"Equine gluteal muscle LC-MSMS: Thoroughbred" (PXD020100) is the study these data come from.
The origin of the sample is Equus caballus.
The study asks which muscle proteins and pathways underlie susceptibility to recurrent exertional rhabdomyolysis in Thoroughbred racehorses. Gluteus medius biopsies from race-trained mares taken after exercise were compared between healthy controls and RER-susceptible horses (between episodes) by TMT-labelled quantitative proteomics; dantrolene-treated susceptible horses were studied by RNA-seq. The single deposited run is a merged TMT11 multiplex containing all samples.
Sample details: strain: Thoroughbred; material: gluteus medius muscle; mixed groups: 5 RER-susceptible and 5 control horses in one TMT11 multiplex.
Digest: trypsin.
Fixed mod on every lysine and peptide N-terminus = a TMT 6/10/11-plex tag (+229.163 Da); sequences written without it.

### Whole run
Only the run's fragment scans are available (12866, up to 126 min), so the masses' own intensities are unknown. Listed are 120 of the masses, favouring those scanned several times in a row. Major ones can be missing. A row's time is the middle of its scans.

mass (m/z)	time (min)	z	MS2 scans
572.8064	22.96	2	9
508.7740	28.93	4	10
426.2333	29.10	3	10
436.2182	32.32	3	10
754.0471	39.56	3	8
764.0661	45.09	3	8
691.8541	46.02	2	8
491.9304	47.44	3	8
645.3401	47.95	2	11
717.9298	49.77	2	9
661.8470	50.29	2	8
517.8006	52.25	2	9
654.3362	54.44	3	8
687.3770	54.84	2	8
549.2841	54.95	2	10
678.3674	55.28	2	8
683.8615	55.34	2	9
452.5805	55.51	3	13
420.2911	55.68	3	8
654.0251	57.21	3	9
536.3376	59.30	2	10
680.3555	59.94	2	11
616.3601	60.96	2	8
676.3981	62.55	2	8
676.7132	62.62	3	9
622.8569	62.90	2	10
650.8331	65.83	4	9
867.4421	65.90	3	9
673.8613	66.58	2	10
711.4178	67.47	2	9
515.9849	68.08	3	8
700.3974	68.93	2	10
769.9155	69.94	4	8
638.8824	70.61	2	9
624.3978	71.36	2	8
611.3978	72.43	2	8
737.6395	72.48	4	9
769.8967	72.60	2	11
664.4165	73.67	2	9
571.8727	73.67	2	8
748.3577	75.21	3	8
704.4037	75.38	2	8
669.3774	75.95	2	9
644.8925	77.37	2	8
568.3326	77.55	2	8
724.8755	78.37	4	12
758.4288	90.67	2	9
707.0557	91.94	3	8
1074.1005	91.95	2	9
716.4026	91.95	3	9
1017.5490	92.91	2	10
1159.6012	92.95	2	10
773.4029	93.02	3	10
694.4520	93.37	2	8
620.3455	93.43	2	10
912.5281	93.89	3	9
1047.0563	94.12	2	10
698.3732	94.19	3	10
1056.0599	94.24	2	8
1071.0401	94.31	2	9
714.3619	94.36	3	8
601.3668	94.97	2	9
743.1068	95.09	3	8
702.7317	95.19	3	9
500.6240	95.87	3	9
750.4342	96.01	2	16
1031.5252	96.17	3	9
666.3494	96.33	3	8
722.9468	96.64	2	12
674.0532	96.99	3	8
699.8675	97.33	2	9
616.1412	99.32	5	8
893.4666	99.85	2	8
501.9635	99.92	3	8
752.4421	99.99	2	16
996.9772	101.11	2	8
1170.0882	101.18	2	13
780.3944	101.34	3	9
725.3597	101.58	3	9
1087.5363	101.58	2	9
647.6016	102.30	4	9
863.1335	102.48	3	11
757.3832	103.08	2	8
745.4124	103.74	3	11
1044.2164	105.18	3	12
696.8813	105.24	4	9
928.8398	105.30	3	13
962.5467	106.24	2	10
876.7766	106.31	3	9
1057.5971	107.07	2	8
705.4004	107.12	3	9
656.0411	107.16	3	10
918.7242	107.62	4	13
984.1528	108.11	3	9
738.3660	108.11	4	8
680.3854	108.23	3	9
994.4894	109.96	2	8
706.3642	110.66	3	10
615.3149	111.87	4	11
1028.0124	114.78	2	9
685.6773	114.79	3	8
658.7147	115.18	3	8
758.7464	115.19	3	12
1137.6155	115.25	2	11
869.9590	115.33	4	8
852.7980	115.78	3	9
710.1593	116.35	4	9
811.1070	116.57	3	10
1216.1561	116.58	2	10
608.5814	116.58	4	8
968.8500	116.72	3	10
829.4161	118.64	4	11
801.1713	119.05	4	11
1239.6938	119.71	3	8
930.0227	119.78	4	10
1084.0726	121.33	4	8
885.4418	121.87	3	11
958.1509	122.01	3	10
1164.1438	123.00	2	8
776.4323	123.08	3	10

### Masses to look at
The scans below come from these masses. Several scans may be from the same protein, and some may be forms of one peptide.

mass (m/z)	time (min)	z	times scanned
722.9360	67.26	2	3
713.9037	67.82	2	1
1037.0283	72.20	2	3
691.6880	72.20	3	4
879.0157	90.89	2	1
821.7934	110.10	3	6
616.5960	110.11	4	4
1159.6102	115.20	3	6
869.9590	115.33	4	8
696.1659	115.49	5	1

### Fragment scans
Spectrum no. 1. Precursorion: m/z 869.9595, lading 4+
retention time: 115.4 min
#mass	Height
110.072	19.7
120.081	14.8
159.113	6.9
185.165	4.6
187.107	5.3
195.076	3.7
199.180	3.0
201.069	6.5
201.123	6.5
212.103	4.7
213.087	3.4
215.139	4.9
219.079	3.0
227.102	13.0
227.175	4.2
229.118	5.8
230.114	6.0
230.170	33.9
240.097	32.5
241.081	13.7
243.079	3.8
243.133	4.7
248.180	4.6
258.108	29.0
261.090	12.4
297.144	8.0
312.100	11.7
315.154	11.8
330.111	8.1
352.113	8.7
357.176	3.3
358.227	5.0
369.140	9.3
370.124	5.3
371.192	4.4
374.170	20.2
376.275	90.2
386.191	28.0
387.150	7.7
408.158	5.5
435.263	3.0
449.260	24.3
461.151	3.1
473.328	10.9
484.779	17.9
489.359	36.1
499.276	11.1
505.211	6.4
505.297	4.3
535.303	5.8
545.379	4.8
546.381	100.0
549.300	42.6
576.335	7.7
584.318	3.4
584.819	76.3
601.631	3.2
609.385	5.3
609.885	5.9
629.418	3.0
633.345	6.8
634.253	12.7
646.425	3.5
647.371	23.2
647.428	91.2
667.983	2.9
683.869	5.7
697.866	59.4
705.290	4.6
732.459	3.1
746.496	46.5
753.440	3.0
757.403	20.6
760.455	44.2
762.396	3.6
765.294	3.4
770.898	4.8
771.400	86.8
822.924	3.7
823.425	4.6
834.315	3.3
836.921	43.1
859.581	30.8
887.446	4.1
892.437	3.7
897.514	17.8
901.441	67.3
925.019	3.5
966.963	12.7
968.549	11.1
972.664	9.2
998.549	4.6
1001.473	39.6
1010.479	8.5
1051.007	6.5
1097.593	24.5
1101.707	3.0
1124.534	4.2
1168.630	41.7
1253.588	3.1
Peak identities: 376.275 (y1 +K), 489.359 (y2 +I), 546.381 (y3 +G), 647.428 (y4 +T), 746.496 (y5 +V), 859.581 (y6 +L), 972.664 (y7 +I), 1101.707 (y8 +E), 358.227 (b1 +Q), 505.297 (b2 +F), 576.335 (b3 +A), 647.371 (b4 +A), 760.455 (b5 +I), 897.514 (b6 +H), 449.260 (b6++), 968.549 (b7 +A), 484.779 (b7++), 1097.593 (b8 +E), 549.300 (b8++), 1168.630 (b9 +A), 584.819 (b9++), 633.345 (b10++ +P), 697.866 (b11++ +E), 771.400 (b12++ +F), 836.921 (b13++ +M), 901.441 (b14++ +E), 966.963 (b15++ +M), 1010.479 (b16++ +S), 1124.534 (b18++ +VE), 629.418 (y4-H2O), 762.396 (b12-H2O++), 892.437 (b14-H2O++), 1001.473 (b16-H2O++), 1051.007 (b17-H2O++), 732.459 (a5), 159.113 (internal SV-CO), 187.107 (internal SV), 199.180 (internal IL-CO), 201.069 (internal MS-H2O), 201.123 (internal VT), 215.139 (internal EI-CO), 219.079 (internal MS), 227.102 (internal PE), 227.175 (internal IL), 229.118 (internal VE), 230.114 (internal EQ-CO), 240.097 (internal EQ-H2O), 243.079 (internal ME-H2O), 243.133 (internal EI), 258.108 (internal EQ), 261.090 (internal ME), 357.176 (internal VEQ), 369.140 (internal EQE-H2O), 371.192 (internal QEI), 374.170 (internal PEF), 387.150 (internal EQE), 408.158 (internal EFM), 505.211 (internal PEFM), 634.253 (internal PEFME), 765.294 (internal PEFMEM), 110.072 (imm. H), 120.081 (imm. F), 230.170 (intact tag)
Putative IDs:
1) QFAAIHAEAPEFMEMSVEQEILVTGIK (confidence 0.99)
Protein: H(+)-transporting two-sector ATPase (ATP5F1B, A0A9L0TKA3)

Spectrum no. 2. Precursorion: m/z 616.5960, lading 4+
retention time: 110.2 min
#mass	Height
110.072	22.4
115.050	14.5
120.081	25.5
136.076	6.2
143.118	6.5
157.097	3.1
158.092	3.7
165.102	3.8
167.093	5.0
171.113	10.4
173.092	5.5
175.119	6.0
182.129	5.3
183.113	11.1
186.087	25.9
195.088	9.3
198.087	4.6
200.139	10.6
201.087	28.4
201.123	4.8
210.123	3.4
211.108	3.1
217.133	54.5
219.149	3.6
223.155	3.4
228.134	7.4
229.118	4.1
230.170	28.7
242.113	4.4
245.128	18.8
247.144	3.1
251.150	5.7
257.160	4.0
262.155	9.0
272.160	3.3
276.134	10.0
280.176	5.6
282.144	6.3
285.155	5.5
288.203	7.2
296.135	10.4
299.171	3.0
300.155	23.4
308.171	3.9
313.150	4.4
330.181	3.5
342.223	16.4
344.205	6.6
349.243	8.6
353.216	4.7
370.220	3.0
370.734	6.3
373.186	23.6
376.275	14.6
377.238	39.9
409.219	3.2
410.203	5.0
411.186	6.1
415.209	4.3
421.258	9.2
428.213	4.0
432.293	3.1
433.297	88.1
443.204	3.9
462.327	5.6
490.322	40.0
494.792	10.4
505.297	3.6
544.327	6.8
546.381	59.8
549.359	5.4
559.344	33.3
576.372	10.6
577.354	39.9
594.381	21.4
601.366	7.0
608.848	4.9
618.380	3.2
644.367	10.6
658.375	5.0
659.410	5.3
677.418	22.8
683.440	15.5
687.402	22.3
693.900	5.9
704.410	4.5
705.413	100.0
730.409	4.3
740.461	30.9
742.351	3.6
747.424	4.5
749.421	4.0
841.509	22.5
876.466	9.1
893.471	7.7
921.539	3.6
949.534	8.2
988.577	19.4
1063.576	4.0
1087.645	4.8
Peak identities: 376.275 (y1 +K), 433.297 (y2 +G), 546.381 (y3 +L), 683.440 (y4 +H), 342.223 (y4++), 740.461 (y5 +G), 370.734 (y5++), 841.509 (y6 +T), 421.258 (y6++), 988.577 (y7 +F), 494.792 (y7++), 1087.645 (y8 +V), 544.327 (y8++), 608.848 (y9++ +E), 644.367 (y10++ +A), 693.900 (y11++ +V), 377.238 (b1 +F), 490.322 (b2 +L), 577.354 (b3 +S), 705.413 (b4 +Q), 949.534 (b6 +PF), 749.421 (y12-NH3++), 559.344 (b3-H2O), 687.402 (b4-H2O), 349.243 (a1), 462.327 (a2), 549.359 (a3), 677.418 (a4), 921.539 (a6), 143.118 (internal VA-CO), 167.093 (internal GH-CO), 171.113 (internal VA), 173.092 (internal AE-CO), 183.113 (internal LS-H2O), 195.088 (internal GH), 200.139 (internal QV-CO), 201.087 (internal AE), 201.123 (internal LS), 211.108 (internal EV-H2O), 217.133 (internal PF-CO), 219.149 (internal VF-CO), 223.155 (internal HL-CO), 228.134 (internal QV), 229.118 (internal EV), 245.128 (internal PF), 247.144 (internal VF), 251.150 (internal HL), 276.134 (internal FQ), 282.144 (internal VAE-H2O), 296.135 (internal TGH), 299.171 (internal QVA), 300.155 (internal VAE), 308.171 (internal GHL), 313.150 (internal SQP), 373.186 (internal QPF), 409.219 (internal TGHL), 428.213 (internal QVAE), 443.204 (internal FTGH), 110.072 (imm. H), 120.081 (imm. F), 230.170 (intact tag)
Putative IDs:
1) FLSQPFQVAEVFTGHLGK (confidence 0.99)
Protein: H(+)-transporting two-sector ATPase (ATP5F1B, A0A9L0TKA3)

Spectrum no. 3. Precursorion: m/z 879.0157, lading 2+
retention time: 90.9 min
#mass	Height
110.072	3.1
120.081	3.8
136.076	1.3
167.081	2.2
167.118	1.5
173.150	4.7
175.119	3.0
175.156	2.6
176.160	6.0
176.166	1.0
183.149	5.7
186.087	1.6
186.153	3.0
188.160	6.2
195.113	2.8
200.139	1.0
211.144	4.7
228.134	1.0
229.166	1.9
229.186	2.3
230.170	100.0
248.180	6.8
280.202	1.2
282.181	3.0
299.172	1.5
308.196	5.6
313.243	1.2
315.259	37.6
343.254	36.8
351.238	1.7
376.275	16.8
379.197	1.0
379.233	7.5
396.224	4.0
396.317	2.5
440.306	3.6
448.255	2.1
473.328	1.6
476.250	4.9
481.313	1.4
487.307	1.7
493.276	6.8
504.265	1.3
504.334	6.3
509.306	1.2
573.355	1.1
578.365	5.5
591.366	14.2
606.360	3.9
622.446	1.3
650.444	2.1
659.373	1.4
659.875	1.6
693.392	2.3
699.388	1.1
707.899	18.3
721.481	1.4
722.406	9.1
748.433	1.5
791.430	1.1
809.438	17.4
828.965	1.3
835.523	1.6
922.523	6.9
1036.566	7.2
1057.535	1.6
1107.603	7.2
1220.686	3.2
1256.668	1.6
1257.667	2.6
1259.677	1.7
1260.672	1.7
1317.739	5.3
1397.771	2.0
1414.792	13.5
Peak identities: 376.275 (y1 +K), 504.334 (y2 +Q), 591.366 (y3 +S), 722.406 (y4 +M), 809.438 (y5 +S), 922.523 (y6 +L), 1036.566 (y7 +N), 1107.603 (y8 +A), 1220.686 (y9 +L), 1317.739 (y10 +P), 659.373 (y10++), 1414.792 (y11 +P), 707.899 (y11++), 343.254 (b1 +L), 440.306 (b2 +P), 650.444 (b4 +PL), 721.481 (b5 +A), 835.523 (b6 +N), 487.307 (y2-NH3), 573.355 (y3-H2O), 791.430 (y5-H2O), 1397.771 (y11-NH3), 699.388 (y11-NH3++), 315.259 (a1), 622.446 (a4), 167.118 (internal PP-CO), 183.149 (internal PL-CO), 186.087 (internal AN), 195.113 (internal PP), 200.139 (internal NL-CO), 211.144 (internal PL), 228.134 (internal NL), 282.181 (internal PLA), 299.172 (internal LAN), 308.196 (internal PPL), 379.233 (internal PPLA), 396.224 (internal PLAN), 493.276 (internal PPLAN), 509.306 (internal PLANL), 606.360 (internal PPLANL), 230.170 (intact tag), 659.875 (y10++ isotope)
Putative IDs:
1) LPPLANLSMSQK (confidence 0.99)
Protein: NADH-ubiquinone oxidoreductase chain 5 (MT-ND5, P48656)

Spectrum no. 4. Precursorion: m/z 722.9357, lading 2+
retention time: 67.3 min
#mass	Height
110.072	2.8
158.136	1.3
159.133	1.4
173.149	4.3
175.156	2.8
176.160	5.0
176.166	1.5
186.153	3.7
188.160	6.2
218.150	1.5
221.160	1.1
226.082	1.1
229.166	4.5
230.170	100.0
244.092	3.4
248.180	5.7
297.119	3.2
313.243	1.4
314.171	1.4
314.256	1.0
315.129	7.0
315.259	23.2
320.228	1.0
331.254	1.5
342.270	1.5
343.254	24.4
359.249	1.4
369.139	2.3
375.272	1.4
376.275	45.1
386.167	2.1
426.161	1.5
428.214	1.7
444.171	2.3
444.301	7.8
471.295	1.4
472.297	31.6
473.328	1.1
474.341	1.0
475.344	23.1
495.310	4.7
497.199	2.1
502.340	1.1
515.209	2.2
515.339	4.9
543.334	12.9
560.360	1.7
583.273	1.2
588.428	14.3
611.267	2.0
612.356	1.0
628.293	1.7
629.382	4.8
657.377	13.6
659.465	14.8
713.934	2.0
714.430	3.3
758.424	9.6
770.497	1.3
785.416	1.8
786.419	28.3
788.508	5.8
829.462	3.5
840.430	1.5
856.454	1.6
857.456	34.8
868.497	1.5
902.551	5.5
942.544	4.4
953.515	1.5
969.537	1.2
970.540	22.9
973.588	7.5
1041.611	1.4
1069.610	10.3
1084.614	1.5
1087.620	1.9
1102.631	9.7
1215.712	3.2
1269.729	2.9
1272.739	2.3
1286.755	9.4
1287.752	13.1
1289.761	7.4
Peak identities: none
Putative IDs: unassigned

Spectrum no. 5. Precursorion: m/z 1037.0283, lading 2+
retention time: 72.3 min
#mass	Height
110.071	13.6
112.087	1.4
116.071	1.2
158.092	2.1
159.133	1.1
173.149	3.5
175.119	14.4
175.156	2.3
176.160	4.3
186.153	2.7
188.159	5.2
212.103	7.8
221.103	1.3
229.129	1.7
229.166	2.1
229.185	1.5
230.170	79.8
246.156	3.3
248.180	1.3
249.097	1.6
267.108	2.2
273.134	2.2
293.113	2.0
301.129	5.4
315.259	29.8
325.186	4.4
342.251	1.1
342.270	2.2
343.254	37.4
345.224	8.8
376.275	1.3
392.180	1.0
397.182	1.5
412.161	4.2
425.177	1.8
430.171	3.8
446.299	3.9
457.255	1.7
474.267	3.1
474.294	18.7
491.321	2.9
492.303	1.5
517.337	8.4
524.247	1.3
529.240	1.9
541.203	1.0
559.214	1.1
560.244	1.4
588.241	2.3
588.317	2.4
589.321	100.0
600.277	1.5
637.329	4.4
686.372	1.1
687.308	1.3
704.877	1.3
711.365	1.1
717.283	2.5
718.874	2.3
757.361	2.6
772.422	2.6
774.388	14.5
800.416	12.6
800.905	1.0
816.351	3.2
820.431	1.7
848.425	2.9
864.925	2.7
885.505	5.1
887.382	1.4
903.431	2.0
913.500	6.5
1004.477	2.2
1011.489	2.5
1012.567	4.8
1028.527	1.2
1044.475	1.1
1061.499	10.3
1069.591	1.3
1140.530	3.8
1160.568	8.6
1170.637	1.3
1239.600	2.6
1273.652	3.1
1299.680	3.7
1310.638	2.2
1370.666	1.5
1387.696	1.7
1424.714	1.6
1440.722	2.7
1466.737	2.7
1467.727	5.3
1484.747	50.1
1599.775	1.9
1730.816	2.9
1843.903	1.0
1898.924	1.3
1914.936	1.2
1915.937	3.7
Peak identities: 175.119 (y1 +R), 246.156 (y2 +A), 345.224 (y3 +V), 474.267 (y4 +E), 637.329 (y5 +Y), 774.388 (y6 +H), 903.431 (y7 +E), 1004.477 (y8 +T), 1061.499 (y9 +G), 1160.568 (y10 +V), 1273.652 (y11 +I), 1387.696 (y12 +N), 1484.747 (y13 +P), 1730.816 (y15 +MD), 343.254 (b1 +I), 474.294 (b2 +M), 589.321 (b3 +D), 686.372 (b4 +P), 800.416 (b5 +N), 913.500 (b6 +I), 1012.567 (b7 +V), 1069.591 (b8 +G), 1170.637 (b9 +T), 1299.680 (b10 +E), 718.874 (b11++ +H), 864.925 (b13++ +YE), 158.092 (y1-NH3), 229.129 (y2-NH3), 757.361 (y6-NH3), 1044.475 (y9-NH3), 1370.666 (y12-NH3), 1466.737 (y13-H2O), 1467.727 (y13-NH3), 315.259 (a1), 446.299 (a2), 772.422 (a5), 885.505 (a6), 1028.527 (p-NH3++), 212.103 (internal PN), 249.097 (internal EH-H2O), 267.108 (internal EH), 273.134 (internal HY-CO), 293.113 (internal YE), 301.129 (internal HY), 325.186 (internal PNI), 392.180 (internal YEV), 412.161 (internal EHY-H2O), 425.177 (internal GTEH), 430.171 (internal EHY), 529.240 (internal HYEV), 559.214 (internal EHYE), 110.071 (imm. H), 112.087 (imm. R-NH3), 230.170 (intact tag)
Putative IDs:
1) IMDPNIVGTEHYEVAR (confidence 0.99)
Protein: H(+)-transporting two-sector ATPase (ATP5F1B, A0A9L0TKA3)

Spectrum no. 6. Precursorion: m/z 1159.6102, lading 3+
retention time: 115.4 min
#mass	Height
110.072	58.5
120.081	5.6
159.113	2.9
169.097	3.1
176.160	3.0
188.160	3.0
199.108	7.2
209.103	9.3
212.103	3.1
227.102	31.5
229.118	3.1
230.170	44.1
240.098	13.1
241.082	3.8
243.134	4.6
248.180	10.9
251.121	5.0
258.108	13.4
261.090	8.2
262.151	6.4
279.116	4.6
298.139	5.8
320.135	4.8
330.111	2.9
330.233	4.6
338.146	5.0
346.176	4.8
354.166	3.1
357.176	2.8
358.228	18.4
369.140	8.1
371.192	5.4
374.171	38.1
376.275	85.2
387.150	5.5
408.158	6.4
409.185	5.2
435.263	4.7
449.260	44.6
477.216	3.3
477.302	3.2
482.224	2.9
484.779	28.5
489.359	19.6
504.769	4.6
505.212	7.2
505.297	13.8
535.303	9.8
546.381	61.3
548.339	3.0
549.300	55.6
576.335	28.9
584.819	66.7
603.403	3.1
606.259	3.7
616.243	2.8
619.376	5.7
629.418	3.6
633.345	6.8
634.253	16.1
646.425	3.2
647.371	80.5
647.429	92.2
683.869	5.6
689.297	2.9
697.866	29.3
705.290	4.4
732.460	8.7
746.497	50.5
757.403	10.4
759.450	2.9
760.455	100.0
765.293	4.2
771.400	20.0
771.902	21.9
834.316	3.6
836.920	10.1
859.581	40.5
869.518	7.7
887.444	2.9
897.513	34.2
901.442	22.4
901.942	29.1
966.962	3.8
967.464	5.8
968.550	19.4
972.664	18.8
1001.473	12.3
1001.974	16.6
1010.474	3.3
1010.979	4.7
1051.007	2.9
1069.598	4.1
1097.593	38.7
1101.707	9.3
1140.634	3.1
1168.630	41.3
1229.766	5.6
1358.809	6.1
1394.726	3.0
The same neutral mass as scan 1, at another charge and at about the same time. Shared peaks include scan 1's y1, y2, y3, y4, y5, y6, y7 and y8.
Peak identities: 376.275 (y1 +K), 489.359 (y2 +I), 546.381 (y3 +G), 647.429 (y4 +T), 746.497 (y5 +V), 859.581 (y6 +L), 972.664 (y7 +I), 1101.707 (y8 +E), 1229.766 (y9 +Q), 1358.809 (y10 +E), 358.228 (b1 +Q), 505.297 (b2 +F), 576.335 (b3 +A), 647.371 (b4 +A), 760.455 (b5 +I), 897.513 (b6 +H), 449.260 (b6++), 968.550 (b7 +A), 484.779 (b7++), 1097.593 (b8 +E), 549.300 (b8++), 1168.630 (b9 +A), 584.819 (b9++), 633.345 (b10++ +P), 1394.726 (b11 +E), 697.866 (b11++), 771.400 (b12++ +F), 836.920 (b13++ +M), 901.442 (b14++ +E), 966.962 (b15++ +M), 1010.474 (b16++ +S), 629.418 (y4-H2O), 1001.473 (b16-H2O++), 1001.974 (b16-NH3++), 1051.007 (b17-H2O++), 330.233 (a1), 477.302 (a2), 548.339 (a3), 619.376 (a4), 732.460 (a5), 869.518 (a6), 1069.598 (a8), 1140.634 (a9), 169.097 (internal AP), 199.108 (internal PE-CO), 209.103 (internal HA), 227.102 (internal PE), 229.118 (internal VE), 240.098 (internal EQ-H2O), 243.134 (internal EI), 251.121 (internal FM-CO), 258.108 (internal EQ), 261.090 (internal ME), 279.116 (internal FM), 298.139 (internal EAP), 320.135 (internal HAE-H2O), 338.146 (internal HAE), 357.176 (internal VEQ), 369.140 (internal EQE-H2O), 371.192 (internal QEI), 374.171 (internal PEF), 387.150 (internal EQE), 408.158 (internal EFM), 409.185 (internal HAEA), 505.212 (internal PEFM), 634.253 (internal PEFME), 765.293 (internal PEFMEM), 110.072 (imm. H), 120.081 (imm. F), 230.170 (intact tag), 771.902 (b12++ isotope), 901.942 (b14++ isotope), 967.464 (b15++ isotope), 1010.979 (b16++ isotope)
Putative IDs:
1) QFAAIHAEAPEFMEMSVEQEILVTGIK (confidence 0.99)
Protein: H(+)-transporting two-sector ATPase (ATP5F1B, A0A9L0TKA3)

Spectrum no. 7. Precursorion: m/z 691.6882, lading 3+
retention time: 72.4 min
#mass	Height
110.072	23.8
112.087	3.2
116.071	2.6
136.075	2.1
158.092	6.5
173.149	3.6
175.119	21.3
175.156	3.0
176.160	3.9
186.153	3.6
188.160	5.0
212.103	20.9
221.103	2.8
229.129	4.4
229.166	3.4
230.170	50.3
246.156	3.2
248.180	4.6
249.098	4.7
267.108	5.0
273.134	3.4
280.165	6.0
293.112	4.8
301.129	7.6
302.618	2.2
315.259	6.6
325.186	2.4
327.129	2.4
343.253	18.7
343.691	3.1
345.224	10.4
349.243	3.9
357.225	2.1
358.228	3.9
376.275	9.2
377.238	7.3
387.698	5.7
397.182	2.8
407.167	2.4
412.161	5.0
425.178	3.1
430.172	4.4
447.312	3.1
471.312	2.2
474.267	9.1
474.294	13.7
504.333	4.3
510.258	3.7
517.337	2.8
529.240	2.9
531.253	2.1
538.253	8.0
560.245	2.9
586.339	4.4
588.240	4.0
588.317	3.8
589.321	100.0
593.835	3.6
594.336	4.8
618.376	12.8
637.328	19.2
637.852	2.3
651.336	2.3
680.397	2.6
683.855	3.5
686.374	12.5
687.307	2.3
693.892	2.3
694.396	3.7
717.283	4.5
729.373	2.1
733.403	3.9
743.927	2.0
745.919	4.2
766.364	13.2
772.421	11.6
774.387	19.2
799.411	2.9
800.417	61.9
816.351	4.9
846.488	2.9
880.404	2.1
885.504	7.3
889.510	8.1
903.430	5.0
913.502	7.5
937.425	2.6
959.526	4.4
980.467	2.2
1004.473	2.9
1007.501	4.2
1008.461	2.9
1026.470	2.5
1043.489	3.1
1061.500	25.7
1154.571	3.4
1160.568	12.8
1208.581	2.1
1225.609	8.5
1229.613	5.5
The same neutral mass as scan 5, in a different charge state and at about the same time. The peaks in common include that scan's y3, y4, y5, y6, y7, y8, y9 and y10.
Peak identities: 175.119 (y1 +R), 246.156 (y2 +A), 345.224 (y3 +V), 474.267 (y4 +E), 637.328 (y5 +Y), 774.387 (y6 +H), 387.698 (y6++), 903.430 (y7 +E), 1004.473 (y8 +T), 1061.500 (y9 +G), 531.253 (y9++), 1160.568 (y10 +V), 343.253 (b1 +I), 474.294 (b2 +M), 589.321 (b3 +D), 686.374 (b4 +P), 800.417 (b5 +N), 913.502 (b6 +I), 158.092 (y1-NH3), 229.129 (y2-NH3), 1043.489 (y9-H2O), 315.259 (a1), 772.421 (a5), 885.504 (a6), 212.103 (internal PN), 249.098 (internal EH-H2O), 267.108 (internal EH), 273.134 (internal HY-CO), 293.112 (internal YE), 301.129 (internal HY), 325.186 (internal PNI), 327.129 (internal DPN), 412.161 (internal EHY-H2O), 425.178 (internal GTEH), 430.172 (internal EHY), 529.240 (internal HYEV), 110.072 (imm. H), 112.087 (imm. R-NH3), 136.075 (imm. Y), 230.170 (intact tag)
Putative IDs:
1) IMDPNIVGTEHYEVAR (confidence 0.99)
Protein: H(+)-transporting two-sector ATPase (ATP5F1B, A0A9L0TKA3)

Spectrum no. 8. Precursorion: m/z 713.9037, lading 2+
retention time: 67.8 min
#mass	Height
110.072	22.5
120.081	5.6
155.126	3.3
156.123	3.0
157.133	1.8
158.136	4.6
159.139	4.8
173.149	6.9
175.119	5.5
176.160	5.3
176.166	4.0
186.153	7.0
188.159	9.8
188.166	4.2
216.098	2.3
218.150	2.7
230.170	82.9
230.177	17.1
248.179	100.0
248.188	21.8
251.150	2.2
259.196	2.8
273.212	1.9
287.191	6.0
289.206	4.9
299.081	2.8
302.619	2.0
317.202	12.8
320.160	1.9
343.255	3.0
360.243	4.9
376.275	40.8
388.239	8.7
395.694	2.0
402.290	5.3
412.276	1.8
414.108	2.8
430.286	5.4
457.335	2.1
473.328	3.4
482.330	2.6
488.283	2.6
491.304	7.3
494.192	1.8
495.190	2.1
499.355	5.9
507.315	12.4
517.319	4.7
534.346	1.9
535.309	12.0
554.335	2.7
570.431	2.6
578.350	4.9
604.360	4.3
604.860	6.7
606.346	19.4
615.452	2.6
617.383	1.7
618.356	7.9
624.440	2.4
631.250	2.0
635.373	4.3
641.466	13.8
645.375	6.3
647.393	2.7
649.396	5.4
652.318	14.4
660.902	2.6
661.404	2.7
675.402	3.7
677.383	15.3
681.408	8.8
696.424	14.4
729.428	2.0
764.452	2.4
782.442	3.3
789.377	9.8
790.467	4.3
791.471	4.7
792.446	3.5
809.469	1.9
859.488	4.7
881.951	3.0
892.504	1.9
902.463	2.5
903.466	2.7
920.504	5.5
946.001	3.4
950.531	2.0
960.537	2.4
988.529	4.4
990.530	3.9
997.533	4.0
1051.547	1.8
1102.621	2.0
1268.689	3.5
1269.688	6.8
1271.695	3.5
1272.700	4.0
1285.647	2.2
Peak identities: 376.275 (y1 +K), 507.315 (y2 +M), 635.373 (y3 +Q), 782.442 (y4 +F), 997.533 (y6 +SQ), 317.202 (b1 +S), 430.286 (b2 +I), 517.319 (b3 +S), 645.375 (b4 +Q), 792.446 (b5 +F), 920.504 (b6 +Q), 1051.547 (b7 +M), 412.276 (b2-H2O), 289.206 (a1), 402.290 (a2), 617.383 (a4), 764.452 (a5), 892.504 (a6), 120.081 (imm. F), 230.170 (intact tag)
Putative IDs:
1) SISQFQMK (confidence 0.99)
Protein: NADH-ubiquinone oxidoreductase chain 5 (MT-ND5, P48656)

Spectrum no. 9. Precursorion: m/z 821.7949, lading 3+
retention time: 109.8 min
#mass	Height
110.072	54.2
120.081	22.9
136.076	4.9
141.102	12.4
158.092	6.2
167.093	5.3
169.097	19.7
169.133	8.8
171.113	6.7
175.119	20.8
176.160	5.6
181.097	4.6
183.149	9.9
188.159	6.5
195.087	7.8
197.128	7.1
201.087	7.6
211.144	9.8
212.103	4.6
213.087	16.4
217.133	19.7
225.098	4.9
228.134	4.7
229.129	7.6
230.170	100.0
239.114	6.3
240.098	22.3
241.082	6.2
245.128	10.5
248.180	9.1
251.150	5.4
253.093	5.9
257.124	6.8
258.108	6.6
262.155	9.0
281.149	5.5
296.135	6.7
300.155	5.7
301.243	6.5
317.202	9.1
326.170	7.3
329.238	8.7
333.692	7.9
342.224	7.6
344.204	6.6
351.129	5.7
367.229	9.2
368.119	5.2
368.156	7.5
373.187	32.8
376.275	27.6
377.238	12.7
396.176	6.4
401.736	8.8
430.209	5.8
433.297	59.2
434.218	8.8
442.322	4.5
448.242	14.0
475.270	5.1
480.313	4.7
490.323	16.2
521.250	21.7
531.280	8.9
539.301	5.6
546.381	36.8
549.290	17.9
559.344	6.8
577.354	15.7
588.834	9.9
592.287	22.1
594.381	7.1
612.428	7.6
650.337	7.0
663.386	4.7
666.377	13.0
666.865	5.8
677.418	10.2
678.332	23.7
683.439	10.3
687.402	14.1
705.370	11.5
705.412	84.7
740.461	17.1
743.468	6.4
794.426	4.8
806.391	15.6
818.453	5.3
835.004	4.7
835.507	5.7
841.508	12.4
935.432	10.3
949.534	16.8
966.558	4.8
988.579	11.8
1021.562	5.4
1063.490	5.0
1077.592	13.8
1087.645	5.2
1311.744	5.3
The same neutral mass as scan 2, at another charge and at about the same time. Recurring here: that scan's y2, y3, y4, y4++, y5, y6, y7 and y8.
Peak identities: 376.275 (y1 +K), 433.297 (y2 +G), 546.381 (y3 +L), 683.439 (y4 +H), 342.224 (y4++), 740.461 (y5 +G), 841.508 (y6 +T), 988.579 (y7 +F), 1087.645 (y8 +V), 377.238 (b1 +F), 490.323 (b2 +L), 577.354 (b3 +S), 705.412 (b4 +Q), 949.534 (b6 +PF), 1077.592 (b7 +Q), 559.344 (b3-H2O), 687.402 (b4-H2O), 677.418 (a4), 296.135 (internal TGH), 300.155 (internal VAE), 373.187 (internal QPF), 110.072 (imm. H), 120.081 (imm. F), 230.170 (intact tag)
Putative IDs:
1) FLSQPFQVAEVFTGHLGK (confidence 0.99)
Protein: H(+)-transporting two-sector ATPase (ATP5F1B, A0A9L0TKA3)

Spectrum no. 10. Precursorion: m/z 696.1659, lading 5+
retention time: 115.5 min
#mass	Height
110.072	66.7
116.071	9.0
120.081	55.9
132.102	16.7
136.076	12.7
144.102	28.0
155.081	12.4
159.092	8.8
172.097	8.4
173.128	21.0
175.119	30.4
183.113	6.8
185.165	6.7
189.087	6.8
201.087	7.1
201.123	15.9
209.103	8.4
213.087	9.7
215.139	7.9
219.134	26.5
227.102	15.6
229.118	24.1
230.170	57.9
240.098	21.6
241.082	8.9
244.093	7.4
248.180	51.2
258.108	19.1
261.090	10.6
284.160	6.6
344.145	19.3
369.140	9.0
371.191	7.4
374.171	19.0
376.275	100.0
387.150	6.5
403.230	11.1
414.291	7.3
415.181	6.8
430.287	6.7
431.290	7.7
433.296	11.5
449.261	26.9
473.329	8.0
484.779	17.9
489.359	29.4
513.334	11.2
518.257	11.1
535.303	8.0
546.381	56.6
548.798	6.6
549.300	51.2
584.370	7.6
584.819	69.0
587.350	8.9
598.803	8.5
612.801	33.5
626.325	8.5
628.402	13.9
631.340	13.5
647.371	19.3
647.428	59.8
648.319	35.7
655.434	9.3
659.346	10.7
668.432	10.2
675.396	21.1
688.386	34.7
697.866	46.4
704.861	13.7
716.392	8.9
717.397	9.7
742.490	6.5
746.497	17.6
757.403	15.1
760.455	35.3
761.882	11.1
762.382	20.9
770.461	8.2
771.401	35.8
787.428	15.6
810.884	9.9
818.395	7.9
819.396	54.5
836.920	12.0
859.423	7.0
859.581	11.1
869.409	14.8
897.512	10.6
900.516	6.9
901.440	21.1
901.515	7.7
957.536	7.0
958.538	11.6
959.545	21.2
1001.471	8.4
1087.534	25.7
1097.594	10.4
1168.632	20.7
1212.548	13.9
The same neutral mass as scan 6, in a different charge state and at about the same time. Recurring here: scan 6's b13++, b14++, y1, y2, y3, y4, y5 and y6.
Peak identities: 376.275 (y1 +K), 489.359 (y2 +I), 546.381 (y3 +G), 647.428 (y4 +T), 746.497 (y5 +V), 859.581 (y6 +L), 647.371 (b4), 760.455 (b5 +I), 897.512 (b6 +H), 449.261 (b6++), 484.779 (b7++ +A), 1097.594 (b8 +E), 549.300 (b8++), 1168.632 (b9 +A), 584.819 (b9++), 697.866 (b11++ +PE), 771.401 (b12++ +F), 836.920 (b13++ +M), 901.440 (b14++ +E), 1001.471 (b16-H2O++), 173.128 (internal VT-CO), 183.113 (internal VT-H2O), 201.087 (internal AE), 201.123 (internal VT), 209.103 (internal HA), 227.102 (internal PE), 229.118 (internal VE), 240.098 (internal EQ-H2O), 258.108 (internal EQ), 261.090 (internal ME), 369.140 (internal EQE-H2O), 371.191 (internal QEI), 374.171 (internal PEF), 387.150 (internal EQE), 110.072 (imm. H), 120.081 (imm. F), 230.170 (intact tag)
Putative IDs:
1) QFAAIHAEAPEFMEMSVEQEILVTGIK (confidence 0.98)
Protein: H(+)-transporting two-sector ATPase (ATP5F1B, A0A9L0TKA3)

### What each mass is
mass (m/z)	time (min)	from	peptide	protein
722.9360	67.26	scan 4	not assigned	-
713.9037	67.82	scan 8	SISQFQMK	MT-ND5
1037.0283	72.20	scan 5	IMDPNIVGTEHYEVAR	ATP5F1B
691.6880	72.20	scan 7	IMDPNIVGTEHYEVAR	ATP5F1B
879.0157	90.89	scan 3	LPPLANLSMSQK	MT-ND5
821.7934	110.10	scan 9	FLSQPFQVAEVFTGHLGK	ATP5F1B
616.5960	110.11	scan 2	FLSQPFQVAEVFTGHLGK	ATP5F1B
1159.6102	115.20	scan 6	QFAAIHAEAPEFMEMSVEQEILVTGIK	ATP5F1B
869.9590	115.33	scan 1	QFAAIHAEAPEFMEMSVEQEILVTGIK	ATP5F1B
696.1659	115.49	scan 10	QFAAIHAEAPEFMEMSVEQEILVTGIK	ATP5F1B

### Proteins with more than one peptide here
- Scans 1, 2, 5, 6, 7, 9 and 10: 3 peptides of H(+)-transporting two-sector ATPase (ATP5F1B, A0A9L0TKA3). These scans cover residues 217-243, 409-424 and 465-482 of its 530 residues.
- Scans 3 and 8: 2 peptides of NADH-ubiquinone oxidoreductase chain 5 (MT-ND5, P48656). These scans cover residues 534-545 and 563-570 of its 604 residues.